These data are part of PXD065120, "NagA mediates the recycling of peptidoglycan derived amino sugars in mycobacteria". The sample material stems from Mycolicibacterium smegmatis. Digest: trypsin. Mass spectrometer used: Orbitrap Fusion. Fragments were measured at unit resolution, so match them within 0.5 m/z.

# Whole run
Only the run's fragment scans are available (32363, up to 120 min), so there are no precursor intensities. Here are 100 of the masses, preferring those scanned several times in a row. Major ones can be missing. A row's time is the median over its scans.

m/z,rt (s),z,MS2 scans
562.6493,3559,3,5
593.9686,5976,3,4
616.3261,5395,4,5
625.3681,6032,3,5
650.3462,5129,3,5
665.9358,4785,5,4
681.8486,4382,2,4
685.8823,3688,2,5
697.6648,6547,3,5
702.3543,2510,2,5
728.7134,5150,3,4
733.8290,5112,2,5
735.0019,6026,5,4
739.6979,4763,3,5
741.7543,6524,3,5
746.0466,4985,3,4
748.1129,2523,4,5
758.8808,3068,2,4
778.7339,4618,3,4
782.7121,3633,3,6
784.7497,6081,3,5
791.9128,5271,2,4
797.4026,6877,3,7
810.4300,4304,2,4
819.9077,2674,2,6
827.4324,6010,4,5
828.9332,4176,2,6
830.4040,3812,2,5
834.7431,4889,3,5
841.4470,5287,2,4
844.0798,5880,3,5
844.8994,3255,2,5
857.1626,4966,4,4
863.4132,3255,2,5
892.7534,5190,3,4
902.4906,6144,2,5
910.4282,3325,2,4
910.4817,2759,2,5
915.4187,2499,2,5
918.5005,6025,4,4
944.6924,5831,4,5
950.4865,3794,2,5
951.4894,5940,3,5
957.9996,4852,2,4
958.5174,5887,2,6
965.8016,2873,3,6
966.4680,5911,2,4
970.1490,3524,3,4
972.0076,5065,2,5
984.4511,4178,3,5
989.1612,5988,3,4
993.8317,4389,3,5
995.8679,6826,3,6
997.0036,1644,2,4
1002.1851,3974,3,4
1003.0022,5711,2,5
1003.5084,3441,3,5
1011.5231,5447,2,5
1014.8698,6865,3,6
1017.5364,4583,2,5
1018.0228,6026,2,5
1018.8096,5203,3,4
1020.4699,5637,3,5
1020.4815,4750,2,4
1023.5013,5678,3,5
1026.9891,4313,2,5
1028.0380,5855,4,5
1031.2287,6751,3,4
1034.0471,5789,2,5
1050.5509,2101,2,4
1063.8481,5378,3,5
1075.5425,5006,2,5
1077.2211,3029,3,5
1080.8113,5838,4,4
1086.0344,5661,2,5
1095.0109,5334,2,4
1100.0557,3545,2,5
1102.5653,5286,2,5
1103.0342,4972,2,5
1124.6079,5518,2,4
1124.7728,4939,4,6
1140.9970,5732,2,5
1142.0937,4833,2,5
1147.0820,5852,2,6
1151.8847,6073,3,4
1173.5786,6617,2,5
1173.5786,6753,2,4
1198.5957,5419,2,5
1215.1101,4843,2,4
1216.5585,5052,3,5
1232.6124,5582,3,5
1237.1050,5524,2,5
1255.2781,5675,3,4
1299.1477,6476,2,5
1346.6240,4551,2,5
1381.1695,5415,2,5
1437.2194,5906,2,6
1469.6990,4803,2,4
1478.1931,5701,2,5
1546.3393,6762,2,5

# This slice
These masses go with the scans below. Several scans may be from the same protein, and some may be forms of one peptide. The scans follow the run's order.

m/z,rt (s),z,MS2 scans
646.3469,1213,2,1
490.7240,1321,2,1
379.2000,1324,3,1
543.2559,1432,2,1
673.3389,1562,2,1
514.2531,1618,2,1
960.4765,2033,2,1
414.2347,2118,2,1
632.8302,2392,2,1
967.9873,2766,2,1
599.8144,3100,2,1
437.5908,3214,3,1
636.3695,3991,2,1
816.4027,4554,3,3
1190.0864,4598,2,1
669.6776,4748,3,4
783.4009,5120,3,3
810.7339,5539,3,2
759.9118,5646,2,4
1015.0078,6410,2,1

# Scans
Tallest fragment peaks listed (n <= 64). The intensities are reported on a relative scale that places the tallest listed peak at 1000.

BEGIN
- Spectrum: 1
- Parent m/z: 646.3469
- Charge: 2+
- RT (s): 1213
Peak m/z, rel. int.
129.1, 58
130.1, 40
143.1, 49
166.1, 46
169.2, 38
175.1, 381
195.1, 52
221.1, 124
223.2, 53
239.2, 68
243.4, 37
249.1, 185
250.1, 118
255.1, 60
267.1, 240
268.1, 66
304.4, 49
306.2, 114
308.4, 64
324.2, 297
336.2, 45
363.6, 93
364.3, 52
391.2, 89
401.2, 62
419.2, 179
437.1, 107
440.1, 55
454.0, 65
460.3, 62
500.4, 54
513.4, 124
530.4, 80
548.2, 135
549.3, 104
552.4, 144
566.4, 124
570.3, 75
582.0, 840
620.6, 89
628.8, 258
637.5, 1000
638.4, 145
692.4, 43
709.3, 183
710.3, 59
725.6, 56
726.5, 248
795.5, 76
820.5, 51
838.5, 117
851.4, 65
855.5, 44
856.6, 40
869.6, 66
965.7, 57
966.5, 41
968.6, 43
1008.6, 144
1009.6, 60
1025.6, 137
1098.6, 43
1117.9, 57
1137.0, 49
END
Fragment matches: 175.1 (y1), 530.4 (y4), 726.5 (y6), 855.5 (y7), 968.6 (y8), 1025.6 (y9), 582.0 (y10++), 267.1 (b2), 324.2 (b3), 437.1 (b4), 566.4 (b5), 838.5 (y7-NH3), 1008.6 (y9-NH3), 249.1 (b2-H2O), 306.2 (b3-H2O), 419.2 (b4-H2O), 239.2 (a2), 513.4 (y9++ or y4-NH3), 637.5 (precursor-H2O++), 1009.6 (y9-NH3 M+1)
Rank 1: EHGIEPVAQRR (near certain, 99%)
From: Putative S-adenosyl-L-methionine-dependent methyltransferase MSMEG_0095/MSMEI_0092 (MSMEG_0095, A0QNM2)

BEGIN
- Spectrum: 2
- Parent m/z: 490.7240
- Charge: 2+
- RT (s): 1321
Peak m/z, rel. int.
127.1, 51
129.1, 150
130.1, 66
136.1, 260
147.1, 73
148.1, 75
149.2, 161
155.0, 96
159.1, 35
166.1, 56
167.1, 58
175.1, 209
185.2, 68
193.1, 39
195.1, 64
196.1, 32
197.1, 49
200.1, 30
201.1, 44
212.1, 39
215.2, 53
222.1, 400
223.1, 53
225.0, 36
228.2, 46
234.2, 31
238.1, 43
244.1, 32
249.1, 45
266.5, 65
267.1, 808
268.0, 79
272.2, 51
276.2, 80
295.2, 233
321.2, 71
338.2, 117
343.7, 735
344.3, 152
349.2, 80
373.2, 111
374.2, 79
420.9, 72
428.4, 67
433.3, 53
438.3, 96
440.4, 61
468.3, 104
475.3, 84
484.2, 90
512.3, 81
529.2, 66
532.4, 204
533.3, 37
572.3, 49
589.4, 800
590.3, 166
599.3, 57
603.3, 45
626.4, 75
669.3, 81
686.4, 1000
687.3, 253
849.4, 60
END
Fragment matches: 175.1 (y1), 338.2 (y2), 475.3 (y3), 532.4 (y4), 589.4 (y5), 686.4 (y6), 343.7 (y6++), 849.4 (y7), 295.2 (b2), 321.2 (y2-NH3), 572.3 (y5-NH3), 669.3 (y6-NH3), 267.1 (a2), 136.1 (imm Y), 533.3 (y4 M+1), 590.3 (y5 M+1), 687.3 (y6 M+1)
Rank 1: MYPGGHYR (near certain, 99%)
From: Transcription-repair-coupling factor (mfd, A0R3C5)

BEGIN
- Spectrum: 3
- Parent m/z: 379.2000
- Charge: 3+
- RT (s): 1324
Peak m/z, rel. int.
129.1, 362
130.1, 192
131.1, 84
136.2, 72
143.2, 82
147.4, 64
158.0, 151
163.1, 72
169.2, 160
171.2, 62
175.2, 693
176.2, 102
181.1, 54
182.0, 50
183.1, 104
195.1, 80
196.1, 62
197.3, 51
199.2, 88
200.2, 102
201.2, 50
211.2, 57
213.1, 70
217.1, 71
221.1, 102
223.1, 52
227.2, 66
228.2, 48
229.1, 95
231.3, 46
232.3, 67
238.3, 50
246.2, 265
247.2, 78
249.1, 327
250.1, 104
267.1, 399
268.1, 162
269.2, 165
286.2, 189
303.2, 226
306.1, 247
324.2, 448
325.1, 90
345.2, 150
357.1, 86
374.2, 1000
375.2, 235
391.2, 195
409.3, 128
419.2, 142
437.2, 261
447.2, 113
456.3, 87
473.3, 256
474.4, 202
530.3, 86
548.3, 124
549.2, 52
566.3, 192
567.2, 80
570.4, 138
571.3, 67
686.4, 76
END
Compared with scan 1, the neutral mass is about 156.10 Da lighter. Recurring here: scan 1's b2, b3, b4, b5 and y1. Moved by the same mass: scan 1's y4 to 374.2 (y3 here), y6 to 570.4 (y5 here).
Fragment matches: 175.2 (y1), 303.2 (y2), 374.2 (y3), 473.3 (y4), 570.4 (y5), 267.1 (b2), 324.2 (b3), 437.2 (b4), 566.3 (b5), 456.3 (y4-NH3), 249.1 (b2-H2O), 419.2 (b4-H2O), 548.3 (b5-H2O), 409.3 (a4), 375.2 (y3 M+1), 549.2 (b5-H2O M+1), 567.2 (b5 M+1), 571.3 (y5 M+1)
Rank 1: EHGIEPVAQR (near certain, 99%)
From: Putative S-adenosyl-L-methionine-dependent methyltransferase MSMEG_0095/MSMEI_0092 (MSMEG_0095, A0QNM2)

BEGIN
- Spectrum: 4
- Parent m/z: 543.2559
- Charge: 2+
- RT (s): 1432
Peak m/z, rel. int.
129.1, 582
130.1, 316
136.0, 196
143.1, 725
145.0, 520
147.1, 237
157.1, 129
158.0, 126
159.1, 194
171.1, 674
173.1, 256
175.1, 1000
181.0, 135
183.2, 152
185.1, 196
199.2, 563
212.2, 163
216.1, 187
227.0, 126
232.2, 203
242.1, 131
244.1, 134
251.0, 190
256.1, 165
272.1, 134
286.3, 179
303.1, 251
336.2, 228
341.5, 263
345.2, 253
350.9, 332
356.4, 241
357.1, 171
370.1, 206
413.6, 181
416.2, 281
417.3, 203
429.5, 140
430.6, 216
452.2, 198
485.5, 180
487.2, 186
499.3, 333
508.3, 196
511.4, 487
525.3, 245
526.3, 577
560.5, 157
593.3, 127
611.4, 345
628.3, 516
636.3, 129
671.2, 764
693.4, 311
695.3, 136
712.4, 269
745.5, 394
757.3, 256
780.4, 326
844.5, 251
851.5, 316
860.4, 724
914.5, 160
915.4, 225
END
Fragment matches: 175.1 (y1), 452.2 (y3), 350.9 (y5++), 757.3 (y6), 844.5 (y7), 915.4 (y8), 171.1 (b2), 242.1 (b3), 487.2 (b6), 157.1 (y1-H2O), 272.1 (y2-NH3), 143.1 (a2), 136.0 (imm Y)
Rank 1: GLASGTM(+15.99)YNR (near certain, 99%)
From: Acyl-CoA thioesterase (MSMEI_3723, I7G3N4)

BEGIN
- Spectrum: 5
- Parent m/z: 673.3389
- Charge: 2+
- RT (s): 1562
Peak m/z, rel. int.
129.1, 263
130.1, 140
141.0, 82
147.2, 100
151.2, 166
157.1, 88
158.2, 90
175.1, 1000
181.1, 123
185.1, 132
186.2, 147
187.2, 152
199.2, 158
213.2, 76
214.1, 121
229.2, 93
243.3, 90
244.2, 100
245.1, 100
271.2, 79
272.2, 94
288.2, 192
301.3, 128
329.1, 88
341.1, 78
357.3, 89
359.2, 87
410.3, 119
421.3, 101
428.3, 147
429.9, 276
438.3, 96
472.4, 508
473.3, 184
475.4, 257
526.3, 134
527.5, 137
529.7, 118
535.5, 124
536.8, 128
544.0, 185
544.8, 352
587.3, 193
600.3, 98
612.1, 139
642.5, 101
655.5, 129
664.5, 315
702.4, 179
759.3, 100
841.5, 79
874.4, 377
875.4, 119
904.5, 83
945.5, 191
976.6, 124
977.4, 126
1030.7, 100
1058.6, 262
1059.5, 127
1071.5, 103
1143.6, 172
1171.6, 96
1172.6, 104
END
Fragment matches: 175.1 (y1), 288.2 (y2), 472.4 (y4), 587.3 (y5), 702.4 (y6), 429.9 (y7++), 544.8 (y9++), 129.1 (b2), 359.2 (b4), 759.3 (b7), 874.4 (b8), 945.5 (b9), 1058.6 (b10), 1171.6 (b11), 157.1 (y1-H2O), 271.2 (y2-NH3), 841.5 (y7-NH3), 341.1 (b4-H2O), 664.5 (precursor-H2O++), 473.3 (y4 M+1), 875.4 (b8 M+1), 1059.5 (b10 M+1)
Rank 1: AGETERDDALIR (near certain, 99%)
From: Putative S-adenosyl-L-methionine-dependent methyltransferase MSMEG_0095/MSMEI_0092 (MSMEG_0095, A0QNM2)

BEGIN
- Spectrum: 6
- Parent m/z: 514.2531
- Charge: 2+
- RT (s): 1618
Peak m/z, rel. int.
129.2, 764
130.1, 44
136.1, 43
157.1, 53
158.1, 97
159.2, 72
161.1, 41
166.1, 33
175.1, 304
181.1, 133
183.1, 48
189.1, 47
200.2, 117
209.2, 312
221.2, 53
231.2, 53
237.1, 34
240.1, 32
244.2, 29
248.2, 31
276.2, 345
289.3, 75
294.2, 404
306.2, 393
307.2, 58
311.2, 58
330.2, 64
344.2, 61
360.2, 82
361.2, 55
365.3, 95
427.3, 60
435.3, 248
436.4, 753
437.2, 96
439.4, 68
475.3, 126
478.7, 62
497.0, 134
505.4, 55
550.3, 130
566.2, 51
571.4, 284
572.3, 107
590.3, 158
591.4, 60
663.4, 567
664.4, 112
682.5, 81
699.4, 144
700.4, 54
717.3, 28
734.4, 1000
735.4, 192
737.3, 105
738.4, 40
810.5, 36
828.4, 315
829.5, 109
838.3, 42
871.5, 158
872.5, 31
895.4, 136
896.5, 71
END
Fragment matches: 175.1 (y1), 306.2 (y2), 435.3 (y3), 550.3 (y4), 663.4 (y5), 734.4 (y6), 871.5 (y7), 436.4 (y7++), 294.2 (b3), 365.3 (b4), 158.1 (y1-NH3), 289.3 (y2-NH3), 717.3 (y6-NH3), 129.2 (a2), 505.4 (precursor-H2O++), 664.4 (y5 M+1), 735.4 (y6 M+1), 872.5 (y7 M+1)
Rank 1: GVHALDEMR (near certain, 99%)
From: Putative S-adenosyl-L-methionine-dependent methyltransferase MSMEG_0095/MSMEI_0092 (MSMEG_0095, A0QNM2)

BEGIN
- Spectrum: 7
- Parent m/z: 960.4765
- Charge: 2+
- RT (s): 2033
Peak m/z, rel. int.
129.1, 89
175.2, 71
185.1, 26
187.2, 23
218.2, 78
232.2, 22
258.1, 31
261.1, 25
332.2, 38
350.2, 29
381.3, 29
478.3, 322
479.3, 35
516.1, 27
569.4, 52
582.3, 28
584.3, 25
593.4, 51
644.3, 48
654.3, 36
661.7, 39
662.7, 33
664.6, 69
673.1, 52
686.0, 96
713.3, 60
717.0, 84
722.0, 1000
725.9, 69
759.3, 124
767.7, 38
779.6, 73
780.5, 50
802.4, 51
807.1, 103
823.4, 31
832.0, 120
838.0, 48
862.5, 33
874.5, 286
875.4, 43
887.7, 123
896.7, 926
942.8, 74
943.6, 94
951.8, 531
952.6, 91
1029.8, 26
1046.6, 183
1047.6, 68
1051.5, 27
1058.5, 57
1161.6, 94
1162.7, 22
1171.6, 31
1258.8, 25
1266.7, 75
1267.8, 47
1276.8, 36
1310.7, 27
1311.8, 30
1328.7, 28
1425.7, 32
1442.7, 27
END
Relative to scan 5, the neutral mass is about 574.28 Da heavier. Shared peaks include that scan's b2, b7, b8, b10 and b11. Shifted by that mass, divided by the ion's charge: that scan's y2 to 862.5 (y7 here), y4 to 1046.6 (y9 here), y5 to 1161.6 (y10 here), y6 to 1276.8 (y11 here), y7++ to 717.0 (y12++ here).
Fragment matches: 218.2 (y2), 381.3 (y3), 478.3 (y4), 593.4 (y5), 862.5 (y7), 1046.6 (y9), 1161.6 (y10), 1276.8 (y11), 717.0 (y12++), 832.0 (y14++), 896.7 (y15++), 129.1 (b2), 258.1 (b3), 644.3 (b6), 759.3 (b7), 874.5 (b8), 1058.5 (b10), 1171.6 (b11), 1442.7 (b13), 722.0 (b13++), 1258.8 (y11-H2O), 1310.7 (b12-NH3), 1425.7 (b13-NH3), 887.7 (b16++ or y15-H2O++), 951.8 (precursor-H2O++), 479.3 (y4 M+1), 875.4 (b8 M+1), 1047.6 (y9 M+1), 1162.7 (y10 M+1)
Rank 1: AGETERDDALIRDPYAK (near certain, 99%)
From: Putative S-adenosyl-L-methionine-dependent methyltransferase MSMEG_0095/MSMEI_0092 (MSMEG_0095, A0QNM2)

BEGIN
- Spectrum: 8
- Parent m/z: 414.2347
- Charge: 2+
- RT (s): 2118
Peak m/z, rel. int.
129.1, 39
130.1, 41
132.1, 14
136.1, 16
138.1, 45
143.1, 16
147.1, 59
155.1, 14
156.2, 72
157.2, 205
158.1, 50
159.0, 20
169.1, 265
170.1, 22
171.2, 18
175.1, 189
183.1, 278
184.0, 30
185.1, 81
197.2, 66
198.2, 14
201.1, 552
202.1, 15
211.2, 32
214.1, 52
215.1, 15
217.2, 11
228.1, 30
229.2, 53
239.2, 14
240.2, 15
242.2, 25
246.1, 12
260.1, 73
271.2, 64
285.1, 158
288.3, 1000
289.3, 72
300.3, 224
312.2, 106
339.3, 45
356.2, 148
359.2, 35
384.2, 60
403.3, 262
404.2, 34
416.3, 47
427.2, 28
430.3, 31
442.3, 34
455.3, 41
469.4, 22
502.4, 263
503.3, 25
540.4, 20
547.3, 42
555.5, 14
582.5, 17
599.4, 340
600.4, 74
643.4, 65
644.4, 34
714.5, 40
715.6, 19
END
Fragment matches: 175.1 (y1), 288.3 (y2), 403.3 (y3), 502.4 (y4), 599.4 (y5), 300.3 (y5++), 229.2 (b2), 540.4 (b5), 157.2 (y1-H2O), 271.2 (y2-NH3), 211.2 (b2-H2O), 201.1 (a2), 404.2 (y3 M+1), 503.3 (y4 M+1), 600.4 (y5 M+1)
Rank 1: EVPVDLR (near certain, 98%)
From: Putative S-adenosyl-L-methionine-dependent methyltransferase MSMEG_0095/MSMEI_0092 (MSMEG_0095, A0QNM2) (or a close relative)

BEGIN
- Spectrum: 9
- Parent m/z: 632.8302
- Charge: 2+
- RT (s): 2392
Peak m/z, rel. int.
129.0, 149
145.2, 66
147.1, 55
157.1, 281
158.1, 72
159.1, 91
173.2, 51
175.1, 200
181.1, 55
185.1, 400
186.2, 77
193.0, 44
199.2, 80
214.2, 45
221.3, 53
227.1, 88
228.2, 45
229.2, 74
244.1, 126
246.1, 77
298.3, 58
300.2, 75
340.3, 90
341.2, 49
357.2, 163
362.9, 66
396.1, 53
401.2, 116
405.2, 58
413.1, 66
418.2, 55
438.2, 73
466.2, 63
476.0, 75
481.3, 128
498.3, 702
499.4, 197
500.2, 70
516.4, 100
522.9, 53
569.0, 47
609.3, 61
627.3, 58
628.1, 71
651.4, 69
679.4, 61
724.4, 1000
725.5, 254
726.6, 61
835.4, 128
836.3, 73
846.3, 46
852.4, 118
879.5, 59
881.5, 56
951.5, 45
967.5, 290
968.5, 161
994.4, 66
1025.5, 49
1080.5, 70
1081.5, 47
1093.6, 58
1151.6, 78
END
Fragment matches: 175.1 (y1), 401.2 (y3), 498.3 (y4), 627.3 (y5), 724.4 (y6), 362.9 (y6++), 852.4 (y7), 967.5 (y8), 1080.5 (y9), 1151.6 (y10), 185.1 (b2), 298.3 (b3), 413.1 (b4), 481.3 (y4-NH3), 609.3 (y5-H2O), 835.4 (y7-NH3), 157.1 (y1-H2O or a2), 499.4 (y4 M+1), 725.5 (y6 M+1), 836.3 (y7-NH3 M+1), 968.5 (y8 M+1), 1081.5 (y9 M+1)
Rank 1: LALDQPEPPER (near certain, 99%)
From: Acyl-CoA thioesterase (MSMEI_3723, I7G3N4)

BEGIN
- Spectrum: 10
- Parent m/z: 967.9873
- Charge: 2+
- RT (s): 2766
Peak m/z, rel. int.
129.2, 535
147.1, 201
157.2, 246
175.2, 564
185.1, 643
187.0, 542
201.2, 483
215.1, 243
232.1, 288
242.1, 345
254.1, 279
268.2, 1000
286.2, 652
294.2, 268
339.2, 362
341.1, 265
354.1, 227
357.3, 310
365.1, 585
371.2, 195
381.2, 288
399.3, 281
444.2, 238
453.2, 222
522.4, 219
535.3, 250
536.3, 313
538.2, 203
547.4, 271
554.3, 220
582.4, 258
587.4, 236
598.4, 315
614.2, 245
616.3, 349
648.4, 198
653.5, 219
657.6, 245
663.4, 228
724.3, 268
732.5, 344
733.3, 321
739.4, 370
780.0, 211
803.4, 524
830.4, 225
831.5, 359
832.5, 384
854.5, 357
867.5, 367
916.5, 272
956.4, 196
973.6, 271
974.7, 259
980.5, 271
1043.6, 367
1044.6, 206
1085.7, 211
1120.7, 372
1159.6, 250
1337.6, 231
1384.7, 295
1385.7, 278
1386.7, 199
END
Fragment matches: 147.1 (y1), 294.2 (y2), 365.1 (y3), 535.3 (y5), 739.4 (y7), 867.5 (y9), 980.5 (y10), 1337.6 (y13), 185.1 (b2), 286.2 (b3), 399.3 (b4), 598.4 (b6), 129.2 (y1-H2O), 268.2 (b3-H2O), 381.2 (b4-H2O), 157.2 (a2), 371.2 (a4)
Rank 1: LATIAQNNELGAGM(+15.99)AVAM(+15.99)K (near certain, 99%)
From: Transcription-repair-coupling factor (mfd, A0R3C5)

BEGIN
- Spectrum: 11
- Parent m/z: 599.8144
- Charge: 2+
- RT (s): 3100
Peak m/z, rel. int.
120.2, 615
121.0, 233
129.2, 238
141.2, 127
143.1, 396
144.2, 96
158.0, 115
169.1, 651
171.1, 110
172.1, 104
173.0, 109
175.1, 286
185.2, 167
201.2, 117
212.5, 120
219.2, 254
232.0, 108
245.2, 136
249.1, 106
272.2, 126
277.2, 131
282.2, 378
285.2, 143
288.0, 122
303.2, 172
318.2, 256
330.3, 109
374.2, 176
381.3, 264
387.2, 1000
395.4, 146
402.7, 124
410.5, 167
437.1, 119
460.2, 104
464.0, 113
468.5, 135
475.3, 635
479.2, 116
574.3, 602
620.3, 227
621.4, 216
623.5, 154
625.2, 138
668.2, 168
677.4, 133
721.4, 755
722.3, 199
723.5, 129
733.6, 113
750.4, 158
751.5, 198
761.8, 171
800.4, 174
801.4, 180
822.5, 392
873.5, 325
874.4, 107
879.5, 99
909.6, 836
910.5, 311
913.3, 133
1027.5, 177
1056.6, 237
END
Fragment matches: 175.1 (y1), 303.2 (y2), 374.2 (y3), 475.3 (y4), 574.3 (y5), 721.4 (y6), 822.5 (y7), 909.6 (y8), 1056.6 (y9), 143.1 (b2), 625.2 (b6), 285.2 (y2-H2O), 272.2 (b3-H2O), 460.2 (b5-H2O), 120.2 (imm F), 722.3 (y6 M+1), 910.5 (y8 M+1)
Rank 1: AAFSTFVTAQR (near certain, 99%)
From: Putative S-adenosyl-L-methionine-dependent methyltransferase MSMEG_0095/MSMEI_0092 (MSMEG_0095, A0QNM2)

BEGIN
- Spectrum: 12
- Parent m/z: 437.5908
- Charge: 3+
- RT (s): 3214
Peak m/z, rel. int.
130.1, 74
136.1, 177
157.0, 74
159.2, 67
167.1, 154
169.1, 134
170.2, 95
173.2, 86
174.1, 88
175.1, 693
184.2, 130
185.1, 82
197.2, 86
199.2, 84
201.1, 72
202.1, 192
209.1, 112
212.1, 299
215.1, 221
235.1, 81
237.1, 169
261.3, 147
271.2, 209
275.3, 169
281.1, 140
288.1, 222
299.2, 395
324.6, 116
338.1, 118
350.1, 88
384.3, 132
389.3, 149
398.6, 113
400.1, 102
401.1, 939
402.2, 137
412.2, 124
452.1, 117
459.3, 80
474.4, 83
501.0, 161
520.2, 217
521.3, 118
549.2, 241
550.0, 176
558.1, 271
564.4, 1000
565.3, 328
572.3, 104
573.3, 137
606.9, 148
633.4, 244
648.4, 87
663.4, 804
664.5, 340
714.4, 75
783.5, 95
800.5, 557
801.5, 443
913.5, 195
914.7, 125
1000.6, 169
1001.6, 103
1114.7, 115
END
Fragment matches: 175.1 (y1), 288.1 (y2), 201.1 (y3++), 564.4 (y4), 663.4 (y5), 800.5 (y6), 401.1 (y6++), 913.5 (y7), 1000.6 (y8), 501.0 (y8++), 1114.7 (y9), 558.1 (y9++), 197.2 (b2), 648.4 (b6), 324.6 (b6++), 157.0 (y1-H2O), 271.2 (y2-NH3), 783.5 (y6-NH3), 169.1 (a2), 136.1 (imm Y), 565.3 (y4 M+1), 664.5 (y5 M+1), 914.7 (y7 M+1), 1001.6 (y8 M+1)
Rank 1: VPNSLHVYLLR (near certain, 99%)
From: Acyl-CoA thioesterase (MSMEI_3723, I7G3N4)

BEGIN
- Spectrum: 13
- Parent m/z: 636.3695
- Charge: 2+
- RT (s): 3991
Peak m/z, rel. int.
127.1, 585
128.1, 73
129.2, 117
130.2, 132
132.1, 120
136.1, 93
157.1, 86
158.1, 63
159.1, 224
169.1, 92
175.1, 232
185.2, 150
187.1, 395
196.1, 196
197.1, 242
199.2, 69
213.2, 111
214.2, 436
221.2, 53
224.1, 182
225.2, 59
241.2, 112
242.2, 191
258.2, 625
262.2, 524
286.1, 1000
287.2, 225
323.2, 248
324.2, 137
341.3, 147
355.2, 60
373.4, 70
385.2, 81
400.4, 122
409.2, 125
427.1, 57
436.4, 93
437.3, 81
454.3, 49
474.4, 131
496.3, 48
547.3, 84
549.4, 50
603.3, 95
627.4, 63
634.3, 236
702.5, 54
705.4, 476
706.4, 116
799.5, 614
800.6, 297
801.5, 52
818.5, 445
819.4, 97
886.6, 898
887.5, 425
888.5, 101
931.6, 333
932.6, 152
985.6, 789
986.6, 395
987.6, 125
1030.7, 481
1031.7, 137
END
Fragment matches: 175.1 (y1), 262.2 (y2), 547.3 (y5), 634.3 (y6), 705.4 (y7), 818.5 (y8), 931.6 (y9), 1030.7 (y10), 242.2 (b2), 341.3 (b3), 454.3 (b4), 157.1 (y1-H2O), 224.1 (b2-H2O), 323.2 (b3-H2O), 436.4 (b4-H2O), 549.4 (b5-H2O), 214.2 (a2), 627.4 (precursor-H2O++), 706.4 (y7 M+1), 819.4 (y8 M+1), 932.6 (y9 M+1), 1031.7 (y10 M+1)
Rank 1: QIVILASGLDSR (near certain, 99%)
From: Putative S-adenosyl-L-methionine-dependent methyltransferase MSMEG_0095/MSMEI_0092 (MSMEG_0095, A0QNM2)

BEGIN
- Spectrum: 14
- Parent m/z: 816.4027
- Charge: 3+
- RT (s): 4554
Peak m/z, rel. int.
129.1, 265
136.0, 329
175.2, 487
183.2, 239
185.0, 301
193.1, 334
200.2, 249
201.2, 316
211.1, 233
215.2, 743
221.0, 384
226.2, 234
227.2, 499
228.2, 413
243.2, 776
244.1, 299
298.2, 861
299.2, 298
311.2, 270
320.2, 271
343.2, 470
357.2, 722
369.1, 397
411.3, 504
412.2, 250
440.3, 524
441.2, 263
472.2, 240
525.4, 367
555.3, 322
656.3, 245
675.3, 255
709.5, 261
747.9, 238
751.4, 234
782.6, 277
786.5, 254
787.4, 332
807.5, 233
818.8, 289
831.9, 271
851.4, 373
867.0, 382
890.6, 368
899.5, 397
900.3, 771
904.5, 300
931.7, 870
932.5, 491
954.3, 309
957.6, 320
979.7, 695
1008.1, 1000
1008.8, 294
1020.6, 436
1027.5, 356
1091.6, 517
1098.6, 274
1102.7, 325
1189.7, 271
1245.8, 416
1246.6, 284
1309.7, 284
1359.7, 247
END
Fragment matches: 175.2 (y1), 807.5 (y7), 954.3 (y8), 1091.6 (y9), 1309.7 (y11), 747.9 (y13++), 818.8 (y15++), 931.7 (y17++), 1102.7 (y20++), 243.2 (b2), 357.2 (b3), 215.2 (a2), 136.0 (imm Y)
Rank 1: IENLDPEAAAIFAHM(+15.99)GNYQAVR selected as M+1 (very likely, 95%)
From: Putative S-adenosyl-L-methionine-dependent methyltransferase MSMEG_0095/MSMEI_0092 (MSMEG_0095, A0QNM2)

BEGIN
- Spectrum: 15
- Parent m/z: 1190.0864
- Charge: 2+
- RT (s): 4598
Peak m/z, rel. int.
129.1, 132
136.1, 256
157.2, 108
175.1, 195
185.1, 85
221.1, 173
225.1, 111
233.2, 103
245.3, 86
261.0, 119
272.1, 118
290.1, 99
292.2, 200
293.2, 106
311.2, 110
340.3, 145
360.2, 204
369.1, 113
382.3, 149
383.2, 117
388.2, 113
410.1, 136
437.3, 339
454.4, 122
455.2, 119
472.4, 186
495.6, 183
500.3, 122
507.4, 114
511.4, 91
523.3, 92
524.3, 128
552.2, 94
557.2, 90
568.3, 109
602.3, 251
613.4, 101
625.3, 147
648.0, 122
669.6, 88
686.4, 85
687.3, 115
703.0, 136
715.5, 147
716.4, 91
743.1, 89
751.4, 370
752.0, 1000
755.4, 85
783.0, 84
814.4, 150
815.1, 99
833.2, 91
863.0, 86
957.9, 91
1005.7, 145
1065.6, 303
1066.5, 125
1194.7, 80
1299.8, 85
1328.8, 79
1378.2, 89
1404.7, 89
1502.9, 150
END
Fragment matches: 175.1 (y1), 290.1 (y2), 524.3 (y4), 625.3 (y5), 1065.6 (y9), 1404.7 (y12), 703.0 (y12++), 751.4 (y13++), 833.2 (y14++), 221.1 (b2), 292.2 (b3), 455.2 (b4), 602.3 (b5), 715.5 (b6), 157.2 (y1-H2O), 437.3 (b4-H2O), 687.3 (a6), 136.1 (imm Y), 1066.5 (y9 M+1)
Rank 1: GYAYFLYPPNKPLTETAYDR (near certain, 99%)
From: Transcription-repair-coupling factor (mfd, A0R3C5)

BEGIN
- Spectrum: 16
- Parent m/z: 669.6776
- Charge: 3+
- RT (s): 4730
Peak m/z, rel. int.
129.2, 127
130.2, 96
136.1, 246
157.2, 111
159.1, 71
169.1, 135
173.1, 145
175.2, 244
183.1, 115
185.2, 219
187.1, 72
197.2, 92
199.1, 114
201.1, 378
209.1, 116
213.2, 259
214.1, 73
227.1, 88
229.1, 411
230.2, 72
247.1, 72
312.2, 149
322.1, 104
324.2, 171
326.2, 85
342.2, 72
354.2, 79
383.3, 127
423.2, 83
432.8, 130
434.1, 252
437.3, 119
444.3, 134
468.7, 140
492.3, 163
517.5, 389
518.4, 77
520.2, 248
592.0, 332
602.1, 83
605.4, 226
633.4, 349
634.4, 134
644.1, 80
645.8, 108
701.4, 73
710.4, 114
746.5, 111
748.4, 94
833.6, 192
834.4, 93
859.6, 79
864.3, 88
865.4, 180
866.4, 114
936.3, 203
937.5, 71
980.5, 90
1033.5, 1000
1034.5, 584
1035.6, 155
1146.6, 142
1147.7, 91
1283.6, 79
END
Fragment matches: 175.2 (y1), 434.1 (y4), 710.4 (y6), 936.3 (y8), 468.7 (y8++), 1033.5 (y9), 517.5 (y9++), 1146.6 (y10), 1283.6 (y11), 833.6 (y15++), 229.1 (b2), 342.2 (b3), 859.6 (b16++), 157.2 (y1-H2O), 633.4 (y11-H2O++), 324.2 (b3-H2O), 201.1 (a2), 136.1 (imm Y), 1034.5 (y9 M+1), 1147.7 (y10 M+1)
Rank 1: IDLPVDAHLPPEYIGSDR (near certain, 99%)
From: Transcription-repair-coupling factor (mfd, A0R3C5)

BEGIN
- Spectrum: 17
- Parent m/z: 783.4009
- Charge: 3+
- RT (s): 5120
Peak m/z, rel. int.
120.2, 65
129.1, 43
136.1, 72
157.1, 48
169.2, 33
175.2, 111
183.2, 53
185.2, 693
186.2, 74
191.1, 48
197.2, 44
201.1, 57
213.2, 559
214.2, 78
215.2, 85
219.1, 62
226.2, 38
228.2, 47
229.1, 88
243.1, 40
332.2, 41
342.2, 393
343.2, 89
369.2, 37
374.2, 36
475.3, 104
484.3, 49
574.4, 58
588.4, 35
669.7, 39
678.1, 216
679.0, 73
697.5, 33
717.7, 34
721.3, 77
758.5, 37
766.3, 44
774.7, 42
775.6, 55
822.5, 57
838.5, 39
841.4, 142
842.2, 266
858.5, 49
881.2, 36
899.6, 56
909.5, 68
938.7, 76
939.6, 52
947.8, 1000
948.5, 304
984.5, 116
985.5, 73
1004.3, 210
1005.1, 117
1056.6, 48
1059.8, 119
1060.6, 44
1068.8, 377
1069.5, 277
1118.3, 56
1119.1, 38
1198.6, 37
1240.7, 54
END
Against scan 11, the neutral mass is about 1149.57 Da heavier. Shared peaks include that scan's y1, y3, y4, y5, y6, y7, y8 and y9.
Fragment matches: 175.2 (y1), 374.2 (y3), 475.3 (y4), 574.4 (y5), 721.3 (y6), 822.5 (y7), 909.5 (y8), 1056.6 (y9), 1198.6 (y11), 678.1 (y12++), 841.4 (y15++), 947.8 (y17++), 1004.3 (y18++), 1068.8 (y19++), 213.2 (b2), 342.2 (b3), 1059.8 (y19-H2O++), 185.2 (a2), 120.2 (imm F)
Rank 1: LVELPDDPDRAAFSTFVTAQR (near certain, 99%)
From: Putative S-adenosyl-L-methionine-dependent methyltransferase MSMEG_0095/MSMEI_0092 (MSMEG_0095, A0QNM2)

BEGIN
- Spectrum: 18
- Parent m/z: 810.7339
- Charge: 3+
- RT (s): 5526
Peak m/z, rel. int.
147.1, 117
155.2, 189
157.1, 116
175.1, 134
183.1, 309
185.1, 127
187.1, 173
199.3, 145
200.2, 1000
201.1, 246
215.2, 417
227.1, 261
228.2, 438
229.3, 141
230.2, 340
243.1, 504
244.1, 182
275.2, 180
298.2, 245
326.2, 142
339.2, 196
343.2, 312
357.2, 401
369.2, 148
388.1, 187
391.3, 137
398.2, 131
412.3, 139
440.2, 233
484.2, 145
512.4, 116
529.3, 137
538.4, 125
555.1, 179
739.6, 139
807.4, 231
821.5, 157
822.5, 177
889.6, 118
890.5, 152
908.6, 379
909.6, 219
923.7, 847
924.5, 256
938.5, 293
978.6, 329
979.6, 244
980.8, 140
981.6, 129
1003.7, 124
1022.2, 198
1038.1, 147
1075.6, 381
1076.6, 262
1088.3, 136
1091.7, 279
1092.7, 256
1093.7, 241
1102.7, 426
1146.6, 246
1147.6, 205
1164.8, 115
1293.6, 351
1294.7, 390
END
Fragment matches: 175.1 (y1), 807.4 (y7), 938.5 (y8), 1075.6 (y9), 538.4 (y9++), 1146.6 (y10), 1293.6 (y11), 739.6 (y13++), 923.7 (y17++), 243.1 (b2), 357.2 (b3), 157.1 (y1-H2O), 339.2 (b3-H2O), 215.2 (a2), 1076.6 (y9 M+1), 1147.6 (y10 M+1)
Rank 1: IENLDPEAAAIFAHMGNYQAVR (near certain, 99%)
From: Putative S-adenosyl-L-methionine-dependent methyltransferase MSMEG_0095/MSMEI_0092 (MSMEG_0095, A0QNM2)

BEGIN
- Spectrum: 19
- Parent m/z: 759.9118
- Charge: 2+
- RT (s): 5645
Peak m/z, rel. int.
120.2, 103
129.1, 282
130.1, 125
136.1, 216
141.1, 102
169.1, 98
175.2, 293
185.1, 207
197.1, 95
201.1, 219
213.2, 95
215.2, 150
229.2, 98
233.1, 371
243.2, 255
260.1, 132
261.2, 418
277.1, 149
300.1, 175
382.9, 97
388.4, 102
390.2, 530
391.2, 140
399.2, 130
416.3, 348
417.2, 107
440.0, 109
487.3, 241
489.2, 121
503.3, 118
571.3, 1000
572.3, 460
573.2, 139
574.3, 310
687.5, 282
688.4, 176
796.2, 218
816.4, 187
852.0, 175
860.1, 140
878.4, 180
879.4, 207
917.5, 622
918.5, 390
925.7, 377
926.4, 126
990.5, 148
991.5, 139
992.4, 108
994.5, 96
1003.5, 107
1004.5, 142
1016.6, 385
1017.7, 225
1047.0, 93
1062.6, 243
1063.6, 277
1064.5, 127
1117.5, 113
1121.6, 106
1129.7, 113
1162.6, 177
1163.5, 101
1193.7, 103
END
Fragment matches: 175.2 (y1), 416.3 (y4), 487.3 (y5), 574.3 (y6), 687.5 (y7), 816.4 (y8), 917.5 (y9), 1016.6 (y10), 1129.7 (y11), 261.2 (b2), 390.2 (b3), 503.3 (b4), 399.2 (y4-NH3), 243.2 (b2-H2O), 233.1 (a2), 120.2 (imm F), 391.2 (b3 M+1), 417.2 (y4 M+1), 918.5 (y9 M+1), 1017.7 (y10 M+1)
Rank 1: LFELVTELSAPGSR (near certain, 99%)
From: Putative S-adenosyl-L-methionine-dependent methyltransferase MSMEG_0095/MSMEI_0092 (MSMEG_0095, A0QNM2)

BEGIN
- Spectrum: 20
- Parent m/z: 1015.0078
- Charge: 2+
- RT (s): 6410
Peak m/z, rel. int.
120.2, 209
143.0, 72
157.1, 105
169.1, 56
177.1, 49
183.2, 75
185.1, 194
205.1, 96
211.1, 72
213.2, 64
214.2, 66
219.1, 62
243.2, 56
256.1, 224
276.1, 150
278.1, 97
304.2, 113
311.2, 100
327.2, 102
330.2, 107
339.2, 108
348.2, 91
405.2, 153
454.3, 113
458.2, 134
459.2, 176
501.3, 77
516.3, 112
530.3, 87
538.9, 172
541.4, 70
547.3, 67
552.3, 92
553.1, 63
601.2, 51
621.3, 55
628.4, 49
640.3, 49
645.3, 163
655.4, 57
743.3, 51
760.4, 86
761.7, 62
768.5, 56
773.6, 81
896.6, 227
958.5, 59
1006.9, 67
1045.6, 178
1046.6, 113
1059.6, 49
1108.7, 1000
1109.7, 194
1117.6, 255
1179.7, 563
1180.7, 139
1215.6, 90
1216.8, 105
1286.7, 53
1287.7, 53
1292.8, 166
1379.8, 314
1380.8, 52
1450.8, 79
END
Fragment matches: 516.3 (y4), 645.3 (y5), 760.4 (y6), 958.5 (y8), 1045.6 (y9), 1215.6 (y11), 1286.7 (y12), 185.1 (b2), 256.1 (b3), 327.2 (b4), 157.1 (a2 or y1-H2O), 1046.6 (y9 M+1), 1287.7 (y12 M+1)
Rank 1: LAAAADDDAVASVVDELIDR (very likely, 90%)
From: Transcription-repair-coupling factor (mfd, A0R3C5)

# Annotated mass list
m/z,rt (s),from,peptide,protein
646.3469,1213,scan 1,EHGIEPVAQRR,MSMEG_0095
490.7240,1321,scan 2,MYPGGHYR,mfd
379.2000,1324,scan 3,EHGIEPVAQR,MSMEG_0095
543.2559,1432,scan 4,GLASGTM(+15.99)YNR,Acyl-CoA thioesterase (I7G3N4)
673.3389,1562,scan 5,AGETERDDALIR,MSMEG_0095
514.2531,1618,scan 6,GVHALDEMR,MSMEG_0095
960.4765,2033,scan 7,AGETERDDALIRDPYAK,MSMEG_0095
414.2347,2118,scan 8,EVPVDLR,MSMEG_0095 (or a close relative)
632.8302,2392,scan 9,LALDQPEPPER,Acyl-CoA thioesterase (I7G3N4)
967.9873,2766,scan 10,LATIAQNNELGAGM(+15.99)AVAM(+15.99)K,mfd
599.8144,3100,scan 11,AAFSTFVTAQR,MSMEG_0095
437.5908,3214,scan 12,VPNSLHVYLLR,Acyl-CoA thioesterase (I7G3N4)
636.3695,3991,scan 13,QIVILASGLDSR,MSMEG_0095
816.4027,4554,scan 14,IENLDPEAAAIFAHM(+15.99)GNYQAVR selected as M+1,MSMEG_0095
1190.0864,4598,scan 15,GYAYFLYPPNKPLTETAYDR,mfd
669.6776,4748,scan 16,IDLPVDAHLPPEYIGSDR,mfd
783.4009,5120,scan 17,LVELPDDPDRAAFSTFVTAQR,MSMEG_0095
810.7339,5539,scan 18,IENLDPEAAAIFAHMGNYQAVR,MSMEG_0095
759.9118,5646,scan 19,LFELVTELSAPGSR,MSMEG_0095
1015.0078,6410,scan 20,LAAAADDDAVASVVDELIDR,mfd

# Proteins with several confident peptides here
- Scans 1, 3, 5, 6, 7, 8, 11, 13, 14, 17, 18 and 19: 11 peptides of Putative S-adenosyl-L-methionine-dependent methyltransferase MSMEG_0095/MSMEI_0092 (MSMEG_0095, A0QNM2). These scans cover residues 29-45, 68-89, 107-118, 148-165, 202-215, 277-285 and 290-310 of its 311 residues. 1 of the peptides could also come from a close relative.
- Scans 2, 10, 15, 16 and 20: 5 peptides of Transcription-repair-coupling factor (mfd, A0R3C5). These scans cover residues 952-990, 1048-1065, 1074-1093 and 1148-1155 of its 1215 residues.
- Scans 4, 9 and 12: 3 peptides of Acyl-CoA thioesterase (MSMEI_3723, I7G3N4). These scans cover residues 56-66, 165-175 and 255-264 of its 283 residues.